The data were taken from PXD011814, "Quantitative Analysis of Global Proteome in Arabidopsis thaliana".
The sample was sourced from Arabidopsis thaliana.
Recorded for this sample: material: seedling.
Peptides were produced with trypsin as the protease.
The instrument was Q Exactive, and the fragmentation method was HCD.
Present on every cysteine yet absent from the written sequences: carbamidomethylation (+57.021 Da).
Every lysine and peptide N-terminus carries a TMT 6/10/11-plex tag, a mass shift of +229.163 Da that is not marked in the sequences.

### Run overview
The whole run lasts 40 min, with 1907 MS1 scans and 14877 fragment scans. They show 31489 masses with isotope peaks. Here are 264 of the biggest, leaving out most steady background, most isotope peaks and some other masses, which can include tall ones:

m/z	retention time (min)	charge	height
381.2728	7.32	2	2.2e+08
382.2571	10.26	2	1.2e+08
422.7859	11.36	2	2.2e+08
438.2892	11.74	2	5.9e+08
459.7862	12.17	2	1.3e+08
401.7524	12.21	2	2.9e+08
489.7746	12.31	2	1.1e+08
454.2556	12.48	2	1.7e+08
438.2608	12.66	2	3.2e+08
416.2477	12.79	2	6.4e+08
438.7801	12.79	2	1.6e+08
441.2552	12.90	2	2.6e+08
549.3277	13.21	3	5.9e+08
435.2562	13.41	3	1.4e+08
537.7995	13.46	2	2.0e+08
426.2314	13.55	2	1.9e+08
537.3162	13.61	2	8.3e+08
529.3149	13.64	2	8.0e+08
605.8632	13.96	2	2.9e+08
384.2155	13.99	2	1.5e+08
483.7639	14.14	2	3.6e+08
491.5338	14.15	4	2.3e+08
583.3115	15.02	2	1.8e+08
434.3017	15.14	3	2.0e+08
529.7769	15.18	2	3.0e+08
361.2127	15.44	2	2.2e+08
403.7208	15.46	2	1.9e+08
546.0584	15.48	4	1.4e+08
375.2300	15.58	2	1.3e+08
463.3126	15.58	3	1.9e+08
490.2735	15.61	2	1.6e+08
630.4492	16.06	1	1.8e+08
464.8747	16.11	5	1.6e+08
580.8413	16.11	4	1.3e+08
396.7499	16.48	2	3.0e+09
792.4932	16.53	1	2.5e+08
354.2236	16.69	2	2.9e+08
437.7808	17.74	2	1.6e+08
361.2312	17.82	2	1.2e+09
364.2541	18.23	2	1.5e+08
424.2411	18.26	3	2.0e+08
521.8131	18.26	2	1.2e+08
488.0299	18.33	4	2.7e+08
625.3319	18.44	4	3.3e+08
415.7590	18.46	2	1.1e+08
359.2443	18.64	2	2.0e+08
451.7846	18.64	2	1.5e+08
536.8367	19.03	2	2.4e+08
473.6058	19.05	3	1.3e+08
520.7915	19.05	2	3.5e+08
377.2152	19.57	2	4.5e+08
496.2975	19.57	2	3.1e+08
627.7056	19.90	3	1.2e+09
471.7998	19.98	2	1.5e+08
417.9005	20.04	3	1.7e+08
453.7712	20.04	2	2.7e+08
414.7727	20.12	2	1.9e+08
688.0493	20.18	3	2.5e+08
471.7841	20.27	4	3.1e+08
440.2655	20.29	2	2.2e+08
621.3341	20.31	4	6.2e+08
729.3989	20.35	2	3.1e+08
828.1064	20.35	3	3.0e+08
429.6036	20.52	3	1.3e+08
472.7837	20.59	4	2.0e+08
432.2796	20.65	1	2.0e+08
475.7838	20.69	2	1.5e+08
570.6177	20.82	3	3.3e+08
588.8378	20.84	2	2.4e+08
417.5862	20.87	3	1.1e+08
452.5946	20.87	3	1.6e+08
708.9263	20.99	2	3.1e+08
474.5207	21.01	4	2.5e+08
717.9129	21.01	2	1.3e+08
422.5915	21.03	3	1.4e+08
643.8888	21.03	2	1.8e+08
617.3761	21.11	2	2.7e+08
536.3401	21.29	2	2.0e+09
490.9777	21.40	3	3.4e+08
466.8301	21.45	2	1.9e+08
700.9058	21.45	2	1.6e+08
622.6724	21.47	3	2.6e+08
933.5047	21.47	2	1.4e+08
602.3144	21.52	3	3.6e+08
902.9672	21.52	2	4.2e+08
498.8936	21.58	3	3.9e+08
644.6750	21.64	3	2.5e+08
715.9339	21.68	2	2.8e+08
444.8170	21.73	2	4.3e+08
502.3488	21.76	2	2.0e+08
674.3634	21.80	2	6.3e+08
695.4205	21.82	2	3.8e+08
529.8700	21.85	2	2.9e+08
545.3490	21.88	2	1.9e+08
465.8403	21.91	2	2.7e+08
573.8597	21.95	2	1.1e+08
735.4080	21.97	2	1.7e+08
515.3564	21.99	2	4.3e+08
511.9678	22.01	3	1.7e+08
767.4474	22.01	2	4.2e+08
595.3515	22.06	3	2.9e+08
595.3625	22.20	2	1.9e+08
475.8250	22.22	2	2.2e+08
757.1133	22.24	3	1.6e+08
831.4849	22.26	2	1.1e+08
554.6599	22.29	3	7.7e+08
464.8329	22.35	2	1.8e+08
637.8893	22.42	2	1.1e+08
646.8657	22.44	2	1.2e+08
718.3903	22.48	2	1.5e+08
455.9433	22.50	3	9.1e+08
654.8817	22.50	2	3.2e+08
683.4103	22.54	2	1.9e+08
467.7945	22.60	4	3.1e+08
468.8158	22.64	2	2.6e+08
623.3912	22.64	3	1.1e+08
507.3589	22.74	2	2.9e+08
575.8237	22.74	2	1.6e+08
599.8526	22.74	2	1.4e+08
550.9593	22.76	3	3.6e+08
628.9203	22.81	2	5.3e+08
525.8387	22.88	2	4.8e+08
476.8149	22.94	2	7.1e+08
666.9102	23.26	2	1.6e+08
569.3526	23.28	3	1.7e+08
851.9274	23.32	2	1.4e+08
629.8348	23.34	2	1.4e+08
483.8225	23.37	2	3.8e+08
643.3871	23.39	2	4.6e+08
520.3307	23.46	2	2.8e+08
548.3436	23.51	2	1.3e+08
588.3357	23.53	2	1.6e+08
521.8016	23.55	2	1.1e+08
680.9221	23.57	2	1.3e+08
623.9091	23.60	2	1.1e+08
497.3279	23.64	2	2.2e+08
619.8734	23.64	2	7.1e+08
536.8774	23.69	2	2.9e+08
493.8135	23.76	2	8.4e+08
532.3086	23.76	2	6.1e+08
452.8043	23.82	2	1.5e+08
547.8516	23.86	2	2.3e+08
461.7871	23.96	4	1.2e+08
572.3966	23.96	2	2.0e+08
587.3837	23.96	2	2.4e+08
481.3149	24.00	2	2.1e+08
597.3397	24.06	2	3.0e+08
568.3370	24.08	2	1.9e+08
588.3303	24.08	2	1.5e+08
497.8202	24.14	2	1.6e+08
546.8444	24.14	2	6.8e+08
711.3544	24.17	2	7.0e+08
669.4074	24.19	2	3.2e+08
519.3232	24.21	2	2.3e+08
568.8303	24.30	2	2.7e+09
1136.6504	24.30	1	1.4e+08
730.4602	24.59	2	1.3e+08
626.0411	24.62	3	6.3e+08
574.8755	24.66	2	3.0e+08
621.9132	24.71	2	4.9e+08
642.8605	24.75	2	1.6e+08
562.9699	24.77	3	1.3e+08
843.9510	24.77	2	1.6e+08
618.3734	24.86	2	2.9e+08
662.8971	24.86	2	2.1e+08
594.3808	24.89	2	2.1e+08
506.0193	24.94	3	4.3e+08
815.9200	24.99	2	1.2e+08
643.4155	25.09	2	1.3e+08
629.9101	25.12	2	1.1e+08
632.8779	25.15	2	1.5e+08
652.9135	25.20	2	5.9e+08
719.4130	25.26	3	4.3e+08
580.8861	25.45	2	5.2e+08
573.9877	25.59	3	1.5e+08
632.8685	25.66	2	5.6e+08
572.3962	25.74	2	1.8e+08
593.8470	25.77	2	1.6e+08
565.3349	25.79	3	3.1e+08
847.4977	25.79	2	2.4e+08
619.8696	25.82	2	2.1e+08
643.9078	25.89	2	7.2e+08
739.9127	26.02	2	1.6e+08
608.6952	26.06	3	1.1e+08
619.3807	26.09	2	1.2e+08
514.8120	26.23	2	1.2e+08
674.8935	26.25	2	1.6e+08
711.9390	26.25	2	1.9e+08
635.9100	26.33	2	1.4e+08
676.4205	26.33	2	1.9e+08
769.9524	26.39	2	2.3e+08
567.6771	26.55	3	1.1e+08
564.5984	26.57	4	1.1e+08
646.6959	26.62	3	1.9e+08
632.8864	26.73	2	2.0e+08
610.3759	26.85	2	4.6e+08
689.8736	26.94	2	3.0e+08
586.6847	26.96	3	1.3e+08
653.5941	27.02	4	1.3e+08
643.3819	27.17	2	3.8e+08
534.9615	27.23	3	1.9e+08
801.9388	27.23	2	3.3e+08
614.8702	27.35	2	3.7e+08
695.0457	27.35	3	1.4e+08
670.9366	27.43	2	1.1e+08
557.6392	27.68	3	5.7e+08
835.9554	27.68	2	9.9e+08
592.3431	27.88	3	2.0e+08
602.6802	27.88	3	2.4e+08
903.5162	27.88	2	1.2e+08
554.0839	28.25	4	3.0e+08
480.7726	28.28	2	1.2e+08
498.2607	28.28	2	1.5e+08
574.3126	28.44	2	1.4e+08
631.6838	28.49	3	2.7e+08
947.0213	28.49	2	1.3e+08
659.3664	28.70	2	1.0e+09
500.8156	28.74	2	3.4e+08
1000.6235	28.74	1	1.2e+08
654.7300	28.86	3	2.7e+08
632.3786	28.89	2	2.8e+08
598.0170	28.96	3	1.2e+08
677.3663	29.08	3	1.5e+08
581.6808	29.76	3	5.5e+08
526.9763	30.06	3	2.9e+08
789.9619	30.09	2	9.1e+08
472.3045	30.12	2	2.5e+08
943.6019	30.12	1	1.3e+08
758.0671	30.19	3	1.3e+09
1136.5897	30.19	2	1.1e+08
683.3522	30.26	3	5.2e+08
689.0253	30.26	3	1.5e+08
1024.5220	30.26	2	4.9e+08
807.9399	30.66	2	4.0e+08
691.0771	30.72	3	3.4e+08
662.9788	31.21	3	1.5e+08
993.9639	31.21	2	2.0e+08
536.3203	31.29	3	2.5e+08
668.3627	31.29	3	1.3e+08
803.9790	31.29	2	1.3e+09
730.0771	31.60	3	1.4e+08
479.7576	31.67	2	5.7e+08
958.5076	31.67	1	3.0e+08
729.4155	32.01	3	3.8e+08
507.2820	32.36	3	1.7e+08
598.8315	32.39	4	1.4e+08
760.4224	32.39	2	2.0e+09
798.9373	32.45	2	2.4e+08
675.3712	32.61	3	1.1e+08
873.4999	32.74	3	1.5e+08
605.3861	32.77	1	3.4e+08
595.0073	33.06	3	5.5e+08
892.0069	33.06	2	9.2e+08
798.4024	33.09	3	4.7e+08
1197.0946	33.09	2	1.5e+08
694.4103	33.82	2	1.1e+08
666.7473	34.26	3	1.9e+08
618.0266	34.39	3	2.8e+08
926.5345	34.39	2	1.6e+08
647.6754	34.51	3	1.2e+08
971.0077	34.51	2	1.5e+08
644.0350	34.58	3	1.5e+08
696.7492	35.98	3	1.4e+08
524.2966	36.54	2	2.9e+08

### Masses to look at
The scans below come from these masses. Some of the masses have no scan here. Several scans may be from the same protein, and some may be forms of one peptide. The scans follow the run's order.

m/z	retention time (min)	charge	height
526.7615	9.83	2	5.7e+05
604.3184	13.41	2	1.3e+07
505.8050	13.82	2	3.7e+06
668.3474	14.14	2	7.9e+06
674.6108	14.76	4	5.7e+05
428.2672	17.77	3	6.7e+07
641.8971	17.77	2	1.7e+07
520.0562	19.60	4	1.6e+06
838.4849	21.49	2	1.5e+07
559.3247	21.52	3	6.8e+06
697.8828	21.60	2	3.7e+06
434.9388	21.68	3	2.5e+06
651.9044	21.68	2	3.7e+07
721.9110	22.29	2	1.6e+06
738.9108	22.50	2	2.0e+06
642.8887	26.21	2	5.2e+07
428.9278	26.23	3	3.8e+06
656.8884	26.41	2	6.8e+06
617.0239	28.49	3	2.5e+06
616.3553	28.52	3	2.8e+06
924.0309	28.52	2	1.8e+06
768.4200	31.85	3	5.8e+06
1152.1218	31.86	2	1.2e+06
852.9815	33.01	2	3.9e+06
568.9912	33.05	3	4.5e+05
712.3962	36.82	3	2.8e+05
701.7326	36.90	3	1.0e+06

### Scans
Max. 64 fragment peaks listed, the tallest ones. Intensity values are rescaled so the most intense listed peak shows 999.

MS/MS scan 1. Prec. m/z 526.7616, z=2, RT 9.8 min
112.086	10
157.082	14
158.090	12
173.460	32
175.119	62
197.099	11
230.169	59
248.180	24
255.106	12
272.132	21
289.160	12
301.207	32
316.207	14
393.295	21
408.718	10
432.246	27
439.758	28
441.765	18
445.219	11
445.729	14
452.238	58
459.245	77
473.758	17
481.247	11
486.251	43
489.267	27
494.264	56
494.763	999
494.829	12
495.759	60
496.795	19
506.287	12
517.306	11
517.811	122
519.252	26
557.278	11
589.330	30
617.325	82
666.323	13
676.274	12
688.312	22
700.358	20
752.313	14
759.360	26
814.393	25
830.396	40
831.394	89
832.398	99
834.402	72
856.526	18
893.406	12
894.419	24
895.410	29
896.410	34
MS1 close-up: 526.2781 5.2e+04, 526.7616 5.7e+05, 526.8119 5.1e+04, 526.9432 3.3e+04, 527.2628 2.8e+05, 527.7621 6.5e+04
Putative IDs:
1) AMGQM[+15.9949]NR, probability 90%
Source protein: Vacuolar protein sorting-associated protein 2 homolog 1 (VPS2.1, Q9SKI2)
Assignments: y1+ = 175.119 | y2+ = 289.160 | y6+ = 752.313 | b1+ = 301.207 | b2+ = 432.246 | b3+ = 489.267 | b4+ = 617.325 | y1-NH3+ = 158.090 | y2-NH3+ = 272.132 | y5-CH4SO+ = 557.278 | y6-CH4SO+ = 688.312 | b5-CH4SO+ = 700.358 | a4+ = 589.330 | parent-CH4SO++ = 494.763 | Imm-R-NH3 = 112.086 | cleaved tag = 230.169

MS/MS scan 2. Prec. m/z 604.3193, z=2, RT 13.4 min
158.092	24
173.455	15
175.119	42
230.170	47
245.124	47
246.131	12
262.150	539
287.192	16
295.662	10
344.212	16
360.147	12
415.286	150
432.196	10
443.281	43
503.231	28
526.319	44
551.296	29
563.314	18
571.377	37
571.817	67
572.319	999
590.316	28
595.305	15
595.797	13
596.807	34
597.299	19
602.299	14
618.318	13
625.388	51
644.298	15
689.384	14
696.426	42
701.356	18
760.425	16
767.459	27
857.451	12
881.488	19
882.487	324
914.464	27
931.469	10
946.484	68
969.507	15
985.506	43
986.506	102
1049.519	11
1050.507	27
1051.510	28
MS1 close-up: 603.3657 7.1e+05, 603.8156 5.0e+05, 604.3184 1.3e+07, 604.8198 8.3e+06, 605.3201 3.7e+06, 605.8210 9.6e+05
Putative IDs:
1) GGVM[+15.9949]VAADSR, probability 99%
Source protein: Proteasome subunit beta type-5-A (PBE1, O23717)
Assignments: y1+ = 175.119 | y2+ = 262.150 | y6+ = 618.318 | b1+ = 287.192 | b2+ = 344.212 | b3+ = 443.281 | b4+ = 590.316 | b5+ = 689.384 | b6+ = 760.425 | b8+ = 946.484 | y1-NH3+ = 158.092 | y2-NH3+ = 245.124 | y3-NH3+ = 360.147 | y7-CH4SO+ = 701.356 | y9-CH4SO+ = 857.451 | b4-CH4SO+ = 526.319 | b5-CH4SO+ = 625.388 | b6-CH4SO+ = 696.426 | b7-CH4SO+ = 767.459 | b8-CH4SO+ = 882.487 | a3+ = 415.286 | parent-CH4SO++ = 572.319 | cleaved tag = 230.170

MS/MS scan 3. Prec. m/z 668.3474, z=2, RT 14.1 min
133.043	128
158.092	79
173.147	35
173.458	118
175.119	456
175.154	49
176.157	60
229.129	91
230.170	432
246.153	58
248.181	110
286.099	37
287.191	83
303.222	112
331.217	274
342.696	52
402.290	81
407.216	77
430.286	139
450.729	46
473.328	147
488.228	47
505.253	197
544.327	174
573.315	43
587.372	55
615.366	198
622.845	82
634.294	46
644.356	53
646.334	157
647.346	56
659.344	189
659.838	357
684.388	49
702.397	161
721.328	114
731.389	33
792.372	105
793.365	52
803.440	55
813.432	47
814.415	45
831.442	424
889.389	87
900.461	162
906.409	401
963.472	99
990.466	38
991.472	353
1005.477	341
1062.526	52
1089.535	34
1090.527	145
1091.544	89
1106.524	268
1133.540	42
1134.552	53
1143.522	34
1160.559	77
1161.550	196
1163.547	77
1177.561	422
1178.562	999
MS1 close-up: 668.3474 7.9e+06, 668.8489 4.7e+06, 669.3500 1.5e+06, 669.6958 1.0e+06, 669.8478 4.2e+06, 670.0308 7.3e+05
Putative IDs:
1) TVNASECVAR, probability 99%
Source protein: Heat shock 70 kDa protein 16 (HSP70-16, Q9SAB1)
Assignments: y1+ = 175.119 | y2+ = 246.153 | y4+ = 505.253 | y5+ = 634.294 | y6+ = 721.328 | y7+ = 792.372 | y8+ = 906.409 | y9+ = 1005.477 | b1+ = 331.217 | b2+ = 430.286 | b3+ = 544.327 | b4+ = 615.366 | b5+ = 702.397 | b6+ = 831.442 | b7+ = 991.472 | b8+ = 1090.527 | y1-NH3+ = 158.092 | y2-NH3+ = 229.129 | y4-NH3+ = 488.228 | y8-NH3+ = 889.389 | b5-H2O+ = 684.388 | b6-H2O+ = 813.432 | b6-NH3+ = 814.415 | a1+ = 303.222 | a2+ = 402.290 | a4+ = 587.372 | a6+ = 803.440 | a7+ = 963.472 | parent-H2O++ = 659.344 | parent-NH3++ = 659.838 | Imm-C(cam) = 133.043 | cleaved tag = 230.170

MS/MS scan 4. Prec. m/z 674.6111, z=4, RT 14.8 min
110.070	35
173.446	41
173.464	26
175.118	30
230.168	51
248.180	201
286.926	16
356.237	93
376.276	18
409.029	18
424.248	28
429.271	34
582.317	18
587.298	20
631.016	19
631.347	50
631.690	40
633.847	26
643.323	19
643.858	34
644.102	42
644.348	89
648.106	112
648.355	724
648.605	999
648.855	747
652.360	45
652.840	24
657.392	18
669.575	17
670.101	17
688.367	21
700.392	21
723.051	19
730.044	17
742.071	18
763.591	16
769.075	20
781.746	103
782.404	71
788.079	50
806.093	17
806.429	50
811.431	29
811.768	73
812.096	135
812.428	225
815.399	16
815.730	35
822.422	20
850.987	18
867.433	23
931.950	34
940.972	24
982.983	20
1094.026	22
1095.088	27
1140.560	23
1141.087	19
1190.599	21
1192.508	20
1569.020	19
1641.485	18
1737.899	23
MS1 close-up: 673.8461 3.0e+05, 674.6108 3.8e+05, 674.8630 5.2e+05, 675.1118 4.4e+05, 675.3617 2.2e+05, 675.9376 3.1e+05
Putative IDs: not identified

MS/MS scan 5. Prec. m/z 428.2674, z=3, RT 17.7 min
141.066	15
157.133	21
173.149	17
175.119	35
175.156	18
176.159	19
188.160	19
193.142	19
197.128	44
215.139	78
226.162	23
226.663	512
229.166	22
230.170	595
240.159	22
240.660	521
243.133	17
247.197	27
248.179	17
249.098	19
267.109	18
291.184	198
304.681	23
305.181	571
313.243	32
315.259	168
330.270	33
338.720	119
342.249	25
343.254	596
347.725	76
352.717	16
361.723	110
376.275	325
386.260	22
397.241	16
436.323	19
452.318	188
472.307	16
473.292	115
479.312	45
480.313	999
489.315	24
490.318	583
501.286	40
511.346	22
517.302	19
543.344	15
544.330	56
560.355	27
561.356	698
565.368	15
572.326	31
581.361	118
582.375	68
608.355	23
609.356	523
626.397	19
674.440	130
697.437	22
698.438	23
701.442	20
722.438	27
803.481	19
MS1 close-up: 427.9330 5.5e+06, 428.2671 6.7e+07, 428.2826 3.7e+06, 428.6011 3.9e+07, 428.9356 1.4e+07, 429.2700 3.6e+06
Putative IDs:
1) LHELANK, probability 99%
Source protein: Proteasome subunit beta type-5-A (PBE1, O23717) (or a close relative)
Assignments: y1+ = 376.275 | y2+ = 490.318 | y3+ = 561.356 | y4+ = 674.440 | y5+ = 803.481 | b1+ = 343.254 | b2+ = 480.313 | b2++ = 240.660 | b3+ = 609.356 | b3++ = 305.181 | b4+ = 722.438 | b4++ = 361.723 | b5++ = 397.241 | y2-H2O+ = 472.307 | y2-NH3+ = 473.292 | y3-H2O+ = 543.344 | y3-NH3+ = 544.330 | b4-H2O++ = 352.717 | a1+ = 315.259 | a2+ = 452.318 | a3+ = 581.361 | int(EL-CO) = 215.139 | int(EL) = 243.133 | int(HE-H2O) = 249.098 | int(HE) = 267.109 | cleaved tag = 230.170

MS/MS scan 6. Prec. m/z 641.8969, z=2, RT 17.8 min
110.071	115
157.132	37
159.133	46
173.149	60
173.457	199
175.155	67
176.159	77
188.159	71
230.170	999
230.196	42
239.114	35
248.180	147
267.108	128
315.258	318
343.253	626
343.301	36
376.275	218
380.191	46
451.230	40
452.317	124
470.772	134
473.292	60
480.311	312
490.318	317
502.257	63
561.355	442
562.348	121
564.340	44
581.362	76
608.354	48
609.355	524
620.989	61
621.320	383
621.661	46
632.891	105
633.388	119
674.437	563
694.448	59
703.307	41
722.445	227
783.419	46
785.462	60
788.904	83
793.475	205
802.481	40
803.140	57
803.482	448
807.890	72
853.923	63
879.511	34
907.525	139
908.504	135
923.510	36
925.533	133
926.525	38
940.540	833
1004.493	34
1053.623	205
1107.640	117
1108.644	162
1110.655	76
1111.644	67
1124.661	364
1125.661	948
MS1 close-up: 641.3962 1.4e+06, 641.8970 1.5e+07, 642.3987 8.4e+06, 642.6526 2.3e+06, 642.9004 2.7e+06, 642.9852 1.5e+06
Same neutral mass as scan 5, in a different charge state and at about the same time. Shared peaks include scan 5's b2+, b3+, b4+, y1+, y2+, y3+, y4+ and y5+.
Putative IDs:
1) LHELANK, probability 99%
Source protein: Proteasome subunit beta type-5-A (PBE1, O23717) (or a close relative)
Assignments: y1+ = 376.275 | y2+ = 490.318 | y3+ = 561.355 | y4+ = 674.437 | y5+ = 803.482 | y6+ = 940.540 | y6++ = 470.772 | b1+ = 343.253 | b2+ = 480.311 | b3+ = 609.355 | b4+ = 722.445 | b5+ = 793.475 | b6+ = 907.525 | y2-NH3+ = 473.292 | y6-NH3+ = 923.510 | a1+ = 315.258 | a2+ = 452.317 | a3+ = 581.362 | a4+ = 694.448 | parent-H2O++ = 632.891 | parent-NH3++ = 633.388 | int(HE-CO) = 239.114 | int(HE) = 267.108 | int(HEL) = 380.191 | int(HELA) = 451.230 | Imm-H = 110.071 | cleaved tag = 230.170

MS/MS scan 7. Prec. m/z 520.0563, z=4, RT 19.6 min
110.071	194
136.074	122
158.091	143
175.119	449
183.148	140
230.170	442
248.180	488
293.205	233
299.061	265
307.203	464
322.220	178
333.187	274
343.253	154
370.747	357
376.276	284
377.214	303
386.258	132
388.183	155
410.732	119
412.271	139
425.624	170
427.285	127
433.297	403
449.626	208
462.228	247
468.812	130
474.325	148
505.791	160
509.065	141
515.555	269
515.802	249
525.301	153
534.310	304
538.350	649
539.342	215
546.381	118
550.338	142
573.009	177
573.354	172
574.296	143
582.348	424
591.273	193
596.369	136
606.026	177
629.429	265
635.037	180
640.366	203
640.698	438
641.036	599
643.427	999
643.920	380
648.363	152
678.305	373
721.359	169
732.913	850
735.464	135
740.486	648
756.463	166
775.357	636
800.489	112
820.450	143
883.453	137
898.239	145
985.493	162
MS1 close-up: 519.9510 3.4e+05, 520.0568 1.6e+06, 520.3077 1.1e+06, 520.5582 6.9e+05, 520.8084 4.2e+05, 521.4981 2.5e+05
Putative IDs:
1) LNRPLIRPLPSEEASR, probability 99%
Source protein: TOM1-like protein 5 (TOL5, Q9FFQ0)
Assignments: y1+ = 175.119 | y3+ = 333.187 | y4+ = 462.228 | y5+ = 591.273 | y6+ = 678.305 | y7+ = 775.357 | y7++ = 388.183 | y9+ = 985.493 | y13++ = 732.913 | b1+ = 343.253 | b3++ = 307.203 | b5++ = 412.271 | b6++ = 468.812 | b13+++ = 582.348 | b14+++ = 606.026 | b15+++ = 635.037 | y1-NH3+ = 158.091 | b3-NH3+ = 596.369 | b7-NH3++ = 538.350 | b11-NH3++ = 735.464 | parent-H2O++++ = 515.555 | parent-NH3++++ = 515.802 | cleaved tag = 230.170

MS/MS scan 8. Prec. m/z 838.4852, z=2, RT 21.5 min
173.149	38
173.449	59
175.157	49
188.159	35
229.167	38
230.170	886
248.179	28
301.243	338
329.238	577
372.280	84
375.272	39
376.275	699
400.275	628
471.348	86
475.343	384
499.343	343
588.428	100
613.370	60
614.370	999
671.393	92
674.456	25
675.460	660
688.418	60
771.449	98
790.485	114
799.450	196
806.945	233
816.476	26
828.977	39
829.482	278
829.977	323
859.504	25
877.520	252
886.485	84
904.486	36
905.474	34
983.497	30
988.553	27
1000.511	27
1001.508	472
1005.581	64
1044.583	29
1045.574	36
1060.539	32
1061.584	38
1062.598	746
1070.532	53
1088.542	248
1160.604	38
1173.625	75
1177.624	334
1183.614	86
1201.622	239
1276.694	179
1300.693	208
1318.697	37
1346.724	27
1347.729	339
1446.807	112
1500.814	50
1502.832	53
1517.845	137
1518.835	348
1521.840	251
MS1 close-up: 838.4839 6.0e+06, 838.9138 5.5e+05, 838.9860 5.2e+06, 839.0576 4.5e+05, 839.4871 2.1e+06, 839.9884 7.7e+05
Putative IDs:
1) VAVDGQSDSIVK, probability 99%
Source protein: Phragmoplastin DRP1A (DRP1A, P42697)
Assignments: y1+ = 376.275 | y2+ = 475.343 | y3+ = 588.428 | y4+ = 675.460 | y5+ = 790.485 | y6+ = 877.520 | y7+ = 1005.581 | y8+ = 1062.598 | y9+ = 1177.624 | y10+ = 1276.694 | y11+ = 1347.729 | b1+ = 329.238 | b2+ = 400.275 | b3+ = 499.343 | b4+ = 614.370 | b5+ = 671.393 | b6+ = 799.450 | b7+ = 886.485 | b8+ = 1001.508 | b9+ = 1088.542 | b10+ = 1201.622 | b11+ = 1300.693 | y6-H2O+ = 859.504 | y7-NH3+ = 988.553 | y8-H2O+ = 1044.583 | y8-NH3+ = 1045.574 | y9-NH3+ = 1160.604 | b8-H2O+ = 983.497 | b9-H2O+ = 1070.532 | b10-H2O+ = 1183.614 | a1+ = 301.243 | a2+ = 372.280 | a3+ = 471.348 | a9+ = 1060.539 | a10+ = 1173.625 | parent-H2O++ = 829.482 | parent-NH3++ = 829.977 | cleaved tag = 230.170

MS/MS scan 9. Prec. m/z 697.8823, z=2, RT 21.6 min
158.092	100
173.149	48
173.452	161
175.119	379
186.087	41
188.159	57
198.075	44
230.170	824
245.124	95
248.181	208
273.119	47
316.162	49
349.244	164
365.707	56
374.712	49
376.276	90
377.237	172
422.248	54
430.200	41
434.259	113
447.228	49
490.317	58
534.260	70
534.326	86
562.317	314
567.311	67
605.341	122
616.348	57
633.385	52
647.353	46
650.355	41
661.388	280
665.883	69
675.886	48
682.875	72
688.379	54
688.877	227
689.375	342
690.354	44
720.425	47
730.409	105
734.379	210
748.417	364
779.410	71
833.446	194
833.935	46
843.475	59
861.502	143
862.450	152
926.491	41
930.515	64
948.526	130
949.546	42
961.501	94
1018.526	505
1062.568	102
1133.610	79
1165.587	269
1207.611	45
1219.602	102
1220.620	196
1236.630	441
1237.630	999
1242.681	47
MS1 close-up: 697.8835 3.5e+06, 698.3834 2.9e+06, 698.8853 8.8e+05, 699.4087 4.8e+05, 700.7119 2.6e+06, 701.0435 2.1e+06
Putative IDs:
1) FGQVSISNASR, probability 99%
Source protein: Citrate synthase 2, peroxisomal (CSY2, Q9LXS6)
Assignments: y1+ = 175.119 | y4+ = 447.228 | y5+ = 534.260 | y6+ = 647.353 | y7+ = 734.379 | y8+ = 833.446 | y9+ = 961.501 | y10+ = 1018.526 | b1+ = 377.237 | b2+ = 434.259 | b3+ = 562.317 | b4+ = 661.388 | b5+ = 748.417 | b6+ = 861.502 | b7+ = 948.526 | b8+ = 1062.568 | b9+ = 1133.610 | y1-NH3+ = 158.092 | y2-NH3+ = 245.124 | y3-NH3+ = 316.162 | y4-NH3+ = 430.200 | b5-H2O+ = 730.409 | b7-H2O+ = 930.515 | a1+ = 349.244 | a3+ = 534.326 | a5+ = 720.425 | parent-H2O++ = 688.877 | parent-NH3++ = 689.375 | int(GQ) = 186.087 | int(SNA) = 273.119 | cleaved tag = 230.170

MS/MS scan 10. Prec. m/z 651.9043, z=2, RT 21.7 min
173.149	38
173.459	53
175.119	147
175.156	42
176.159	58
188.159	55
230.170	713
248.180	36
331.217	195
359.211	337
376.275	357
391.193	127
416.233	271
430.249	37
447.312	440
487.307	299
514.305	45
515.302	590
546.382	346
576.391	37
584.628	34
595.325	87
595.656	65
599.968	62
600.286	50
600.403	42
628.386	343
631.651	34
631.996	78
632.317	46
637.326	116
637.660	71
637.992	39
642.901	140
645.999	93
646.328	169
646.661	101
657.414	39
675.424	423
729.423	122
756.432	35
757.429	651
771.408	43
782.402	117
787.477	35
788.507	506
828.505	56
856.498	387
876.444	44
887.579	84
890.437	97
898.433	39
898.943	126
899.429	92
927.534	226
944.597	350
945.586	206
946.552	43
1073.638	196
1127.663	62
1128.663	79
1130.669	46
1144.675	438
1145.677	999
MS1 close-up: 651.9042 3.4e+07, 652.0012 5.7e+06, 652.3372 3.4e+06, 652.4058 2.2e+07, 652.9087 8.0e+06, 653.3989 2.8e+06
Putative IDs:
1) EGVIEVAK, probability 99%
Source protein: Proteasome subunit alpha type-3 (PAG1, O23715)
Assignments: y1+ = 376.275 | y2+ = 447.312 | y3+ = 546.382 | y4+ = 675.424 | y5+ = 788.507 | y6+ = 887.579 | y7+ = 944.597 | b1+ = 359.211 | b2+ = 416.233 | b3+ = 515.302 | b4+ = 628.386 | b5+ = 757.429 | b6+ = 856.498 | b7+ = 927.534 | y4-H2O+ = 657.414 | a1+ = 331.217 | a3+ = 487.307 | a6+ = 828.505 | parent-H2O++ = 642.901 | cleaved tag = 230.170

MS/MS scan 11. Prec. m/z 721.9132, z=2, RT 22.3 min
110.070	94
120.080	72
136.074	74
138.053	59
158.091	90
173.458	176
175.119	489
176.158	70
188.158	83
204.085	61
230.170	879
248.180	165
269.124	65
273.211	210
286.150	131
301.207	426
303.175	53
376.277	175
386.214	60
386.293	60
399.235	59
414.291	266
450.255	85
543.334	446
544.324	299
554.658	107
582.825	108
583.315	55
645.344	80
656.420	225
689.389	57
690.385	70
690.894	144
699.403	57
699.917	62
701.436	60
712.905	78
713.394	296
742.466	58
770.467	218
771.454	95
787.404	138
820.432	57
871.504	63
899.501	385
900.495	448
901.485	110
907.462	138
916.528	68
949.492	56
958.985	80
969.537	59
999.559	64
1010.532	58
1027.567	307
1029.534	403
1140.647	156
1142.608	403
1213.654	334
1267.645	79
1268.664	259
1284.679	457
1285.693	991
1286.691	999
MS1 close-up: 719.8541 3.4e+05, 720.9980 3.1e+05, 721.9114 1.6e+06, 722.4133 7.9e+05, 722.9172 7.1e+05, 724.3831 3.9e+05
Putative IDs:
1) AIELNEQLQR, probability 99%
Source protein: TOM1-like protein 5 (TOL5, Q9FFQ0)
Assignments: y1+ = 175.119 | y2+ = 303.175 | y4+ = 544.324 | y6+ = 787.404 | y7+ = 900.495 | y8+ = 1029.534 | y9+ = 1142.608 | b1+ = 301.207 | b2+ = 414.291 | b3+ = 543.334 | b4+ = 656.420 | b5+ = 770.467 | b6+ = 899.501 | b7+ = 1027.567 | b8+ = 1140.647 | y1-NH3+ = 158.091 | y2-NH3+ = 286.150 | y3-NH3+ = 399.235 | b7-NH3+ = 1010.532 | a1+ = 273.211 | a2+ = 386.293 | a5+ = 742.466 | a6+ = 871.504 | parent-H2O++ = 712.905 | parent-NH3++ = 713.394 | cleaved tag = 230.170

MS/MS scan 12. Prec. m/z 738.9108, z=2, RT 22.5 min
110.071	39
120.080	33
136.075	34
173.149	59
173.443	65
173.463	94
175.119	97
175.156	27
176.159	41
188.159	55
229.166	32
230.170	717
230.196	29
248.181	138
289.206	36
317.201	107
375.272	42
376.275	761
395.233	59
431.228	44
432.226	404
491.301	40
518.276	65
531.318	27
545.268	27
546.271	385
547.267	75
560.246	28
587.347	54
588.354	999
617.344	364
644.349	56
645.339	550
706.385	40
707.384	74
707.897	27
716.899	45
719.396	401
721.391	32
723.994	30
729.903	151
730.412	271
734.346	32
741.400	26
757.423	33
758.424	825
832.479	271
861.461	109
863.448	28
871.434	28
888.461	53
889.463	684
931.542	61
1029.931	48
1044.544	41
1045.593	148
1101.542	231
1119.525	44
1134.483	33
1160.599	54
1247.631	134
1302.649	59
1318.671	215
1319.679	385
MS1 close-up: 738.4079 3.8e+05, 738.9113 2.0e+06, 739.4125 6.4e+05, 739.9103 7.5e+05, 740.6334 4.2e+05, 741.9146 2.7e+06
Putative IDs:
1) SDNVLMPDK, probability 99%
Source protein: Molybdenum cofactor sulfurase family protein (T19K24.17, O48588)
Assignments: y1+ = 376.275 | y2+ = 491.301 | y3+ = 588.354 | y4+ = 719.396 | y5+ = 832.479 | y6+ = 931.542 | y7+ = 1045.593 | b1+ = 317.201 | b2+ = 432.226 | b3+ = 546.271 | b4+ = 645.339 | b5+ = 758.424 | b6+ = 889.463 | b8+ = 1101.542 | b5-NH3+ = 741.400 | a1+ = 289.206 | a3+ = 518.276 | a4+ = 617.344 | parent-H2O++ = 729.903 | cleaved tag = 230.170

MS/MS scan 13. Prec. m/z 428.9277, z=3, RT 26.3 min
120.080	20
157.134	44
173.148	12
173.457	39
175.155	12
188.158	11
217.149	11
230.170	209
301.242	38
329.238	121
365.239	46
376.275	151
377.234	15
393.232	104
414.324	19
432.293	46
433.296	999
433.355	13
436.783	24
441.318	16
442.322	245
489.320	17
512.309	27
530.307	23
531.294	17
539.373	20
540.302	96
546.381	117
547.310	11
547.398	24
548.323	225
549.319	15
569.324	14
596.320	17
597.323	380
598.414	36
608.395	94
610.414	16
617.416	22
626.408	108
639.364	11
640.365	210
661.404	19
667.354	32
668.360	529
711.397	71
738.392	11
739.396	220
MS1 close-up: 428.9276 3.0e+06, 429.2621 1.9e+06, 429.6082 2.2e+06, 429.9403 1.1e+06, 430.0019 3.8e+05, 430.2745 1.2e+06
Putative IDs:
1) YFGAAIGK, probability 99%
Source protein: Proteasome subunit alpha type-3 (PAG1, O23715)
Assignments: y1+ = 376.275 | y2+ = 433.296 | y2++ = 217.149 | y3+ = 546.381 | y4+ = 617.416 | b1+ = 393.232 | b2+ = 540.302 | b3+ = 597.323 | b4+ = 668.360 | b5+ = 739.396 | a1+ = 365.239 | a2+ = 512.309 | a3+ = 569.324 | a4+ = 640.365 | a5+ = 711.397 | Imm-F = 120.080 | cleaved tag = 230.170

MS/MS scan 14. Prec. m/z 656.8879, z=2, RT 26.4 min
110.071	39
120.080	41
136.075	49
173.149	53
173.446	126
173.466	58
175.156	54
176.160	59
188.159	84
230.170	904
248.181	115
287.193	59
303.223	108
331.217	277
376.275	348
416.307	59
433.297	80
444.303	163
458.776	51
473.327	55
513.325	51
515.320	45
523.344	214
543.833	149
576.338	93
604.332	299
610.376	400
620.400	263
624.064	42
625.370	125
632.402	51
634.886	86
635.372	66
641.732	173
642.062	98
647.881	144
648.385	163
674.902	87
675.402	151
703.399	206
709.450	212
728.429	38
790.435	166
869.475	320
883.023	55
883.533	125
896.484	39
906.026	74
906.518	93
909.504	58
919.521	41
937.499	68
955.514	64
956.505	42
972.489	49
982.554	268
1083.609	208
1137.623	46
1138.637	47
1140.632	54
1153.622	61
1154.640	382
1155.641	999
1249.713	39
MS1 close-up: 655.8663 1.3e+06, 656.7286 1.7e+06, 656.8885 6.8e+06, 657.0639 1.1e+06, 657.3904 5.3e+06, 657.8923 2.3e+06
Putative IDs:
1) TLCVSFK, probability 99%
Source protein: Histidine-containing phosphotransfer protein 2 (AHP2, Q9ZNV8)
Assignments: y1+ = 376.275 | y2+ = 523.344 | y3+ = 610.376 | y4+ = 709.450 | y5+ = 869.475 | y6+ = 982.554 | b1+ = 331.217 | b2+ = 444.303 | b3+ = 604.332 | b4+ = 703.399 | b5+ = 790.435 | b6+ = 937.499 | a1+ = 303.223 | a2+ = 416.307 | a3+ = 576.338 | a4+ = 675.402 | a6+ = 909.504 | parent-H2O++ = 647.881 | Imm-F = 120.080 | cleaved tag = 230.170 | parent-H2O++ 13C = 648.385

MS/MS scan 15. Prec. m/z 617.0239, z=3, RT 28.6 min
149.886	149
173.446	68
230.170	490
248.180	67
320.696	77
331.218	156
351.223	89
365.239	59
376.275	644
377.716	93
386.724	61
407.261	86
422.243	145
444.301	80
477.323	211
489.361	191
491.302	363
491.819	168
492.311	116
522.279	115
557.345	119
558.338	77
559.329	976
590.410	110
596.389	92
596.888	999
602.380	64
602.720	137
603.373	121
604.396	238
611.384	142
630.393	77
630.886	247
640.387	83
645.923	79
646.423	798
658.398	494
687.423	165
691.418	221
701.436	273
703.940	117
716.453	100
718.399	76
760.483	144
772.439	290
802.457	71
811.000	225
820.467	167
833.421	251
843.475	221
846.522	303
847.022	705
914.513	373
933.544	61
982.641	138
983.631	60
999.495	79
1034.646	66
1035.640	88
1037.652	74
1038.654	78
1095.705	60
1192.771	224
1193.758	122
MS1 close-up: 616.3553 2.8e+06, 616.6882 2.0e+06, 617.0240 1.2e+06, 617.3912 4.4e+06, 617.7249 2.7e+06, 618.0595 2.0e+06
Putative IDs:
1) VEVTNAAIESLDK at M+2, probability 99%
Source protein: Phragmoplastin DRP1A (DRP1A, P42697)
Assignments: y1+ = 376.275 | y2+ = 491.302 | y4+ = 691.418 | y5+ = 820.467 | y6+ = 933.544 | b3+ = 557.345 | b4+ = 658.398 | b5+ = 772.439 | b6+ = 843.475 | b7+ = 914.513 | y5-H2O+ = 802.457 | b4-H2O+ = 640.387 | cleaved tag = 230.170

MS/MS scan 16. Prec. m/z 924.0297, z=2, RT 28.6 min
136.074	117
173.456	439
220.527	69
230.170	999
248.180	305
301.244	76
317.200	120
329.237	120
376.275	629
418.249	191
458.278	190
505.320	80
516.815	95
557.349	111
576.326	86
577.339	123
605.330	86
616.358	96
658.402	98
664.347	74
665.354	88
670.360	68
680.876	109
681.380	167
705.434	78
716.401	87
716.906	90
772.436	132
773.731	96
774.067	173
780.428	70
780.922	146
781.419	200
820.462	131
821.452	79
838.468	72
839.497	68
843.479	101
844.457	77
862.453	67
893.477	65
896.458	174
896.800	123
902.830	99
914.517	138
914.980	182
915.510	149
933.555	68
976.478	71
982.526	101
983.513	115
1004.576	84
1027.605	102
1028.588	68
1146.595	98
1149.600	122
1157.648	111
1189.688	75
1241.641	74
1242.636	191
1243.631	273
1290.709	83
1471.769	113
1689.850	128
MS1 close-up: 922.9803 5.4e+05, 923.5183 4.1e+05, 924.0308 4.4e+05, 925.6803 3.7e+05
Putative IDs:
1) VEVTNAAIESLDK, probability 99%
Source protein: Phragmoplastin DRP1A (DRP1A, P42697)
Assignments: y1+ = 376.275 | y5+ = 820.462 | y6+ = 933.555 | y7+ = 1004.576 | y10+ = 1290.709 | b1+ = 329.237 | b2+ = 458.278 | b3+ = 557.349 | b4+ = 658.402 | b5+ = 772.436 | b6+ = 843.479 | b7+ = 914.517 | b8+ = 1027.605 | b12+ = 1471.769 | a1+ = 301.244 | parent-NH3++ = 915.510 | cleaved tag = 230.170

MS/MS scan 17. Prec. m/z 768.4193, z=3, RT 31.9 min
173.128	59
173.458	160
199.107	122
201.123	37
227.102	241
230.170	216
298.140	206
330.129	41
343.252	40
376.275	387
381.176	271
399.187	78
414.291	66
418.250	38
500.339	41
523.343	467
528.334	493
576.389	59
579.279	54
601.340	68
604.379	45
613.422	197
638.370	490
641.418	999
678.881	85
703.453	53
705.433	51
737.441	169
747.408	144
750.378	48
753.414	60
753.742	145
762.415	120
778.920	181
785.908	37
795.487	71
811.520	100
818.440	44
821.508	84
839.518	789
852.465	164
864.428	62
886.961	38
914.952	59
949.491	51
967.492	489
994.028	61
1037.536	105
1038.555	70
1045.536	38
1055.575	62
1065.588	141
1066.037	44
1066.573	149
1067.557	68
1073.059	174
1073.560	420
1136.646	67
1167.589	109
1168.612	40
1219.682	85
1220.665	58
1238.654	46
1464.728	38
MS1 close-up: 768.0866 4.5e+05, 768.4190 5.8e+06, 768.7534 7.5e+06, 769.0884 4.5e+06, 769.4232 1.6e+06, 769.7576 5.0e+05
Putative IDs:
1) LANIPTPEATVDDVDFK, probability 99%
Source protein: Desiccation-related protein At2g46140 (At2g46140, O82355)
Assignments: y1+ = 376.275 | y2+ = 523.343 | y3+ = 638.370 | y4+ = 737.441 | y5+ = 852.465 | y6+ = 967.492 | y9+ = 1238.654 | y11+ = 1464.728 | b1+ = 343.252 | b2+ = 414.291 | b3+ = 528.334 | b4+ = 641.418 | b6+ = 839.518 | b9+ = 1136.646 | b6-H2O+ = 821.508 | b10-H2O+ = 1219.682 | b10-NH3+ = 1220.665 | a3+ = 500.339 | a4+ = 613.422 | a6+ = 811.520 | parent-H2O+++ = 762.415 | int(TV-CO) = 173.128 | int(PT) = 199.107 | int(TV) = 201.123 | int(PE) = 227.102 | int(PEA) = 298.140 | int(VDD) = 330.129 | int(TPEA) = 399.187 | cleaved tag = 230.170

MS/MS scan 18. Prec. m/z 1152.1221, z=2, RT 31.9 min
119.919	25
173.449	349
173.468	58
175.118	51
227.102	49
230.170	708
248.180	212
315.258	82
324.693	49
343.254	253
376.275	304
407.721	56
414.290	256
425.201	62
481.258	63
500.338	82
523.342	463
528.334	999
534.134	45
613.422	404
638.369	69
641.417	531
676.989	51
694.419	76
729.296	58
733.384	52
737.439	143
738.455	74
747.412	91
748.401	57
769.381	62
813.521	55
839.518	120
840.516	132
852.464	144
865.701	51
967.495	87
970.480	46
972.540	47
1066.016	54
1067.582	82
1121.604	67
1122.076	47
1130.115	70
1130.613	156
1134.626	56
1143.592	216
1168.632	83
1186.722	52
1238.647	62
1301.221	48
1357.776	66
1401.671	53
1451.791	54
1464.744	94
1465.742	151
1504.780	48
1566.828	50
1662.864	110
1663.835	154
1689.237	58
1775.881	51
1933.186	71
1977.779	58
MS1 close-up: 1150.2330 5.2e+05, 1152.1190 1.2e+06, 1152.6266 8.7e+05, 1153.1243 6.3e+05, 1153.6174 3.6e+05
Same neutral mass as scan 17, at another charge and at about the same time. The peaks in common include that scan's y1+, y2+, y3+, y4+, y5+, y6+, y9+ and y11+.
Putative IDs:
1) LANIPTPEATVDDVDFK, probability 90%
Source protein: Desiccation-related protein At2g46140 (At2g46140, O82355)
Assignments: y1+ = 376.275 | y2+ = 523.342 | y3+ = 638.369 | y4+ = 737.439 | y5+ = 852.464 | y6+ = 967.495 | y9+ = 1238.647 | y11+ = 1464.744 | b1+ = 343.254 | b2+ = 414.290 | b3+ = 528.334 | b4+ = 641.417 | b6+ = 839.518 | b12+ = 1451.791 | b13+ = 1566.828 | a1+ = 315.258 | a3+ = 500.338 | a4+ = 613.422 | int(PE) = 227.102 | int(PTPE) = 425.201 | cleaved tag = 230.170 | y11+ 13C = 1465.742

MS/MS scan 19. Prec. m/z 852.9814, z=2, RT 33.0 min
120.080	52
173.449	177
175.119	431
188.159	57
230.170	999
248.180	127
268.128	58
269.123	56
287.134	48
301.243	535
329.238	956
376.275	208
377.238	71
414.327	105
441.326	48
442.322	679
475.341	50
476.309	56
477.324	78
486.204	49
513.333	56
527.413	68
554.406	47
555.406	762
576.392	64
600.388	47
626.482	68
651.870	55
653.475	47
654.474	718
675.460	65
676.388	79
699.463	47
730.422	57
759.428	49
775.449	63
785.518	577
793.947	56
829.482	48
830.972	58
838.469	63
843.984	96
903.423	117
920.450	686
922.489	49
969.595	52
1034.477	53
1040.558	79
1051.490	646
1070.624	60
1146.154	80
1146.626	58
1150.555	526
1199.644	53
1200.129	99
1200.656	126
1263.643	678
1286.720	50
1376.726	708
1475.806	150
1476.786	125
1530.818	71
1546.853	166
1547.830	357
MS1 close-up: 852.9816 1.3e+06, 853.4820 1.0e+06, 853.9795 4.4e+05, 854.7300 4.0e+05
Putative IDs:
1) VILVMPSTMSLER, probability 99%
Source protein: Bifunctional L-3-cyanoalanine synthase/cysteine synthase D2 (CYSD2, Q9SXS7)
Assignments: y1+ = 175.119 | y8+ = 920.450 | y9+ = 1051.490 | y10+ = 1150.555 | y11+ = 1263.643 | y12+ = 1376.726 | b1+ = 329.238 | b2+ = 442.322 | b3+ = 555.406 | b4+ = 654.474 | b5+ = 785.518 | b7+ = 969.595 | y2-NH3+ = 287.134 | y8-NH3+ = 903.423 | a1+ = 301.243 | a2+ = 414.327 | a3+ = 527.413 | a4+ = 626.482 | parent-H2O++ = 843.984 | cleaved tag = 230.170

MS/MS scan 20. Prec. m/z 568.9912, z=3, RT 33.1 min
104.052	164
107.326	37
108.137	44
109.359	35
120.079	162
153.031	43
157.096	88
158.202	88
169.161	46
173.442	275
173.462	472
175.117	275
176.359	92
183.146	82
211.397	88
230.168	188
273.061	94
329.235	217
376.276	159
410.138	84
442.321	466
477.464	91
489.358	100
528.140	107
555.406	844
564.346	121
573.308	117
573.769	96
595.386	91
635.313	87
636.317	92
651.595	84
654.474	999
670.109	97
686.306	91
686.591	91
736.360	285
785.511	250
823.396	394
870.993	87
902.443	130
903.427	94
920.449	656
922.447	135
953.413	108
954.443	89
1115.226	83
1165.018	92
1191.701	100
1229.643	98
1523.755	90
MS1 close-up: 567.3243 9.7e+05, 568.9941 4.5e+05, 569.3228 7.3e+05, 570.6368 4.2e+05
Same neutral mass as scan 19, at another charge and at about the same time. Recurring here: scan 19's b1+, b2+, b3+, b4+, b5+, y1+ and y8+.
Putative IDs:
1) VILVMPSTMSLER, probability 99%
Source protein: Bifunctional L-3-cyanoalanine synthase/cysteine synthase D2 (CYSD2, Q9SXS7)
Assignments: y1+ = 175.117 | y5+ = 635.313 | y6+ = 736.360 | y7+ = 823.396 | y8+ = 920.449 | b1+ = 329.235 | b2+ = 442.321 | b3+ = 555.406 | b4+ = 654.474 | b5+ = 785.511 | y8-H2O+ = 902.443 | y8-NH3+ = 903.427 | Imm-M = 104.052 | cleaved tag = 230.168

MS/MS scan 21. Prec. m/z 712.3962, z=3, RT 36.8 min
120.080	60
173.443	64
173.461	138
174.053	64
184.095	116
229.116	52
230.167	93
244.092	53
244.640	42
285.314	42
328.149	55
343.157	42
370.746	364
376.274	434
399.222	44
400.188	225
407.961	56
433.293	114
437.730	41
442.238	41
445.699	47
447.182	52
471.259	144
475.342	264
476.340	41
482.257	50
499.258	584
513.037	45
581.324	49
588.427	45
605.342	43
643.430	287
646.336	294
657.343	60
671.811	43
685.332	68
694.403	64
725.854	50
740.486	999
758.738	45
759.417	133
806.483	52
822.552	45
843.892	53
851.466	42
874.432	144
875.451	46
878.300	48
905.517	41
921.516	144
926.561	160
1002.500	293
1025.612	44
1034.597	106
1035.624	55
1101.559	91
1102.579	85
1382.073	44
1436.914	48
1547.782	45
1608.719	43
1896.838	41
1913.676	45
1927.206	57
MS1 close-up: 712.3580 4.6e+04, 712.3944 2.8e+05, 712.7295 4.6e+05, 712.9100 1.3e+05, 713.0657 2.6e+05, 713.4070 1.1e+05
Putative IDs:
1) NSTNIDQVIDW[+31.9898]LVK, probability 90%
Source protein: ADP-ribosylation factor-like protein 8a (ARL8A, Q8VY57) (or a close relative)
Assignments: y1+ = 376.274 | y2+ = 475.342 | y3+ = 588.427 | y4+ = 806.483 | y5+ = 921.516 | y6+ = 1034.597 | b4+ = 646.336 | b5+ = 759.417 | b6+ = 874.432 | b7+ = 1002.500 | b8+ = 1101.559 | b11+ = 1547.782 | int(NID) = 343.157 | int(IDW[+31.9898]) = 447.182 | cleaved tag = 230.167

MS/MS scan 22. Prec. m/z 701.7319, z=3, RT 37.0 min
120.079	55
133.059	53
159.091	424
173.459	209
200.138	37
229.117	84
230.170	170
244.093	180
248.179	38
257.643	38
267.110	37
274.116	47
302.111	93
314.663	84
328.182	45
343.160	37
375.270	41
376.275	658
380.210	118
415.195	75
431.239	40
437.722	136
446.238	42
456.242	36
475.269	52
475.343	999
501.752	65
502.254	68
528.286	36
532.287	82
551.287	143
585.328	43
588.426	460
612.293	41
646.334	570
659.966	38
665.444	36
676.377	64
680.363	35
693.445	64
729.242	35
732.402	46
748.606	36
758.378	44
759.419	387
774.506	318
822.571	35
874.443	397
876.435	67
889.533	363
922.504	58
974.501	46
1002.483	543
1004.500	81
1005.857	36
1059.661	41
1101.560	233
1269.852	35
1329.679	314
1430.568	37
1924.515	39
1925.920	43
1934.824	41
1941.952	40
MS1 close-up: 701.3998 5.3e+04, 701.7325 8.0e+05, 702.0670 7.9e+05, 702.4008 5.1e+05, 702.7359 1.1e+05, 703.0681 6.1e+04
Against scan 21, the neutral mass is about 31.99 Da lighter. Recurring here: that scan's b4+, b5+, b6+, b8+, y1+, y2+ and y3+. Shifted by that mass: scan 21's y4+ to 774.506, y5+ to 889.533.
Putative IDs:
1) NSTNIDQVIDWLVK, probability 99%
Source protein: ADP-ribosylation factor-like protein 8a (ARL8A, Q8VY57) (or a close relative)
Assignments: y1+ = 376.275 | y2+ = 475.343 | y3+ = 588.426 | y4+ = 774.506 | y5+ = 889.533 | b3+ = 532.287 | b4+ = 646.334 | b5+ = 759.419 | b6+ = 874.443 | b8+ = 1101.560 | b10+ = 1329.679 | int(ID) = 229.117 | int(DQ) = 244.093 | int(DW-CO) = 274.116 | int(DW) = 302.111 | int(NID) = 343.160 | int(IDW) = 415.195 | int(IDQV) = 456.242 | Imm-W = 159.091 | cleaved tag = 230.170

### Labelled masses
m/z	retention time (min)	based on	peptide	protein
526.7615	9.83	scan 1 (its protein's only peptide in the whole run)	AMGQM[+15.9949]NR	VPS2.1 (rests on one peptide)
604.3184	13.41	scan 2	GGVM[+15.9949]VAADSR	PBE1
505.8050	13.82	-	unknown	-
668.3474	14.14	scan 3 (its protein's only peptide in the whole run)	TVNASECVAR	HSP70-16 (rests on one peptide)
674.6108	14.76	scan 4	unknown	-
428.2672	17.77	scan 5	LHELANK	PBE1 (or a close relative)
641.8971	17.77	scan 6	LHELANK	PBE1 (or a close relative)
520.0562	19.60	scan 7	LNRPLIRPLPSEEASR	TOL5
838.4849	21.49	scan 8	VAVDGQSDSIVK	DRP1A
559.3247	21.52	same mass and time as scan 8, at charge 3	VAVDGQSDSIVK	DRP1A
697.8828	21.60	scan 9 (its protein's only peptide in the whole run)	FGQVSISNASR	CSY2 (rests on one peptide)
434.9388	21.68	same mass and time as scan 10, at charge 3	EGVIEVAK	PAG1
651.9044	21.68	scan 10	EGVIEVAK	PAG1
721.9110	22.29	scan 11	AIELNEQLQR	TOL5
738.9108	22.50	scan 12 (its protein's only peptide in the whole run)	SDNVLMPDK	T19K24.17 (rests on one peptide)
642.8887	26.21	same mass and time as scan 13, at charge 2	YFGAAIGK	PAG1
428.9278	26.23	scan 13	YFGAAIGK	PAG1
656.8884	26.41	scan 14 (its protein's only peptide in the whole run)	TLCVSFK	AHP2 (rests on one peptide)
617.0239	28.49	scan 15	VEVTNAAIESLDK at M+2	DRP1A
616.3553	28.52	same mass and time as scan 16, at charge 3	VEVTNAAIESLDK	DRP1A
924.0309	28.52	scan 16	VEVTNAAIESLDK	DRP1A
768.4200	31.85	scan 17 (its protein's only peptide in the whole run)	LANIPTPEATVDDVDFK	At2g46140 (rests on one peptide)
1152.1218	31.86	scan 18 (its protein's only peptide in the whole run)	LANIPTPEATVDDVDFK	At2g46140 (rests on one peptide)
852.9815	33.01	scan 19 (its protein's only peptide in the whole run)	VILVMPSTMSLER	CYSD2 (rests on one peptide)
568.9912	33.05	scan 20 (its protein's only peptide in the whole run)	VILVMPSTMSLER	CYSD2 (rests on one peptide)
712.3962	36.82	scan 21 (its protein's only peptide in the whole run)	NSTNIDQVIDW[+31.9898]LVK	ARL8A (or a close relative) (rests on one peptide)
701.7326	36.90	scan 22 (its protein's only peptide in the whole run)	NSTNIDQVIDWLVK	ARL8A (or a close relative) (rests on one peptide)

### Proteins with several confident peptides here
- Scans 2, 5 and 6: 2 peptides of Proteasome subunit beta type-5-A (PBE1, O23717). These scans cover residues 67-76 and 122-128 of its 274 residues. 1 of the peptides could also come from a close relative.
- Scans 7 and 11: 2 peptides of TOM1-like protein 5 (TOL5, Q9FFQ0). These scans cover residues 247-256 and 368-383 of its 447 residues.
- Scans 8, 15 and 16: 2 peptides of Phragmoplastin DRP1A (DRP1A, P42697). These scans cover residues 149-160 and 455-467 of its 610 residues.
- Scans 10 and 13: 2 peptides of Proteasome subunit alpha type-3 (PAG1, O23715). These scans cover residues 160-167 and 188-195 of its 249 residues.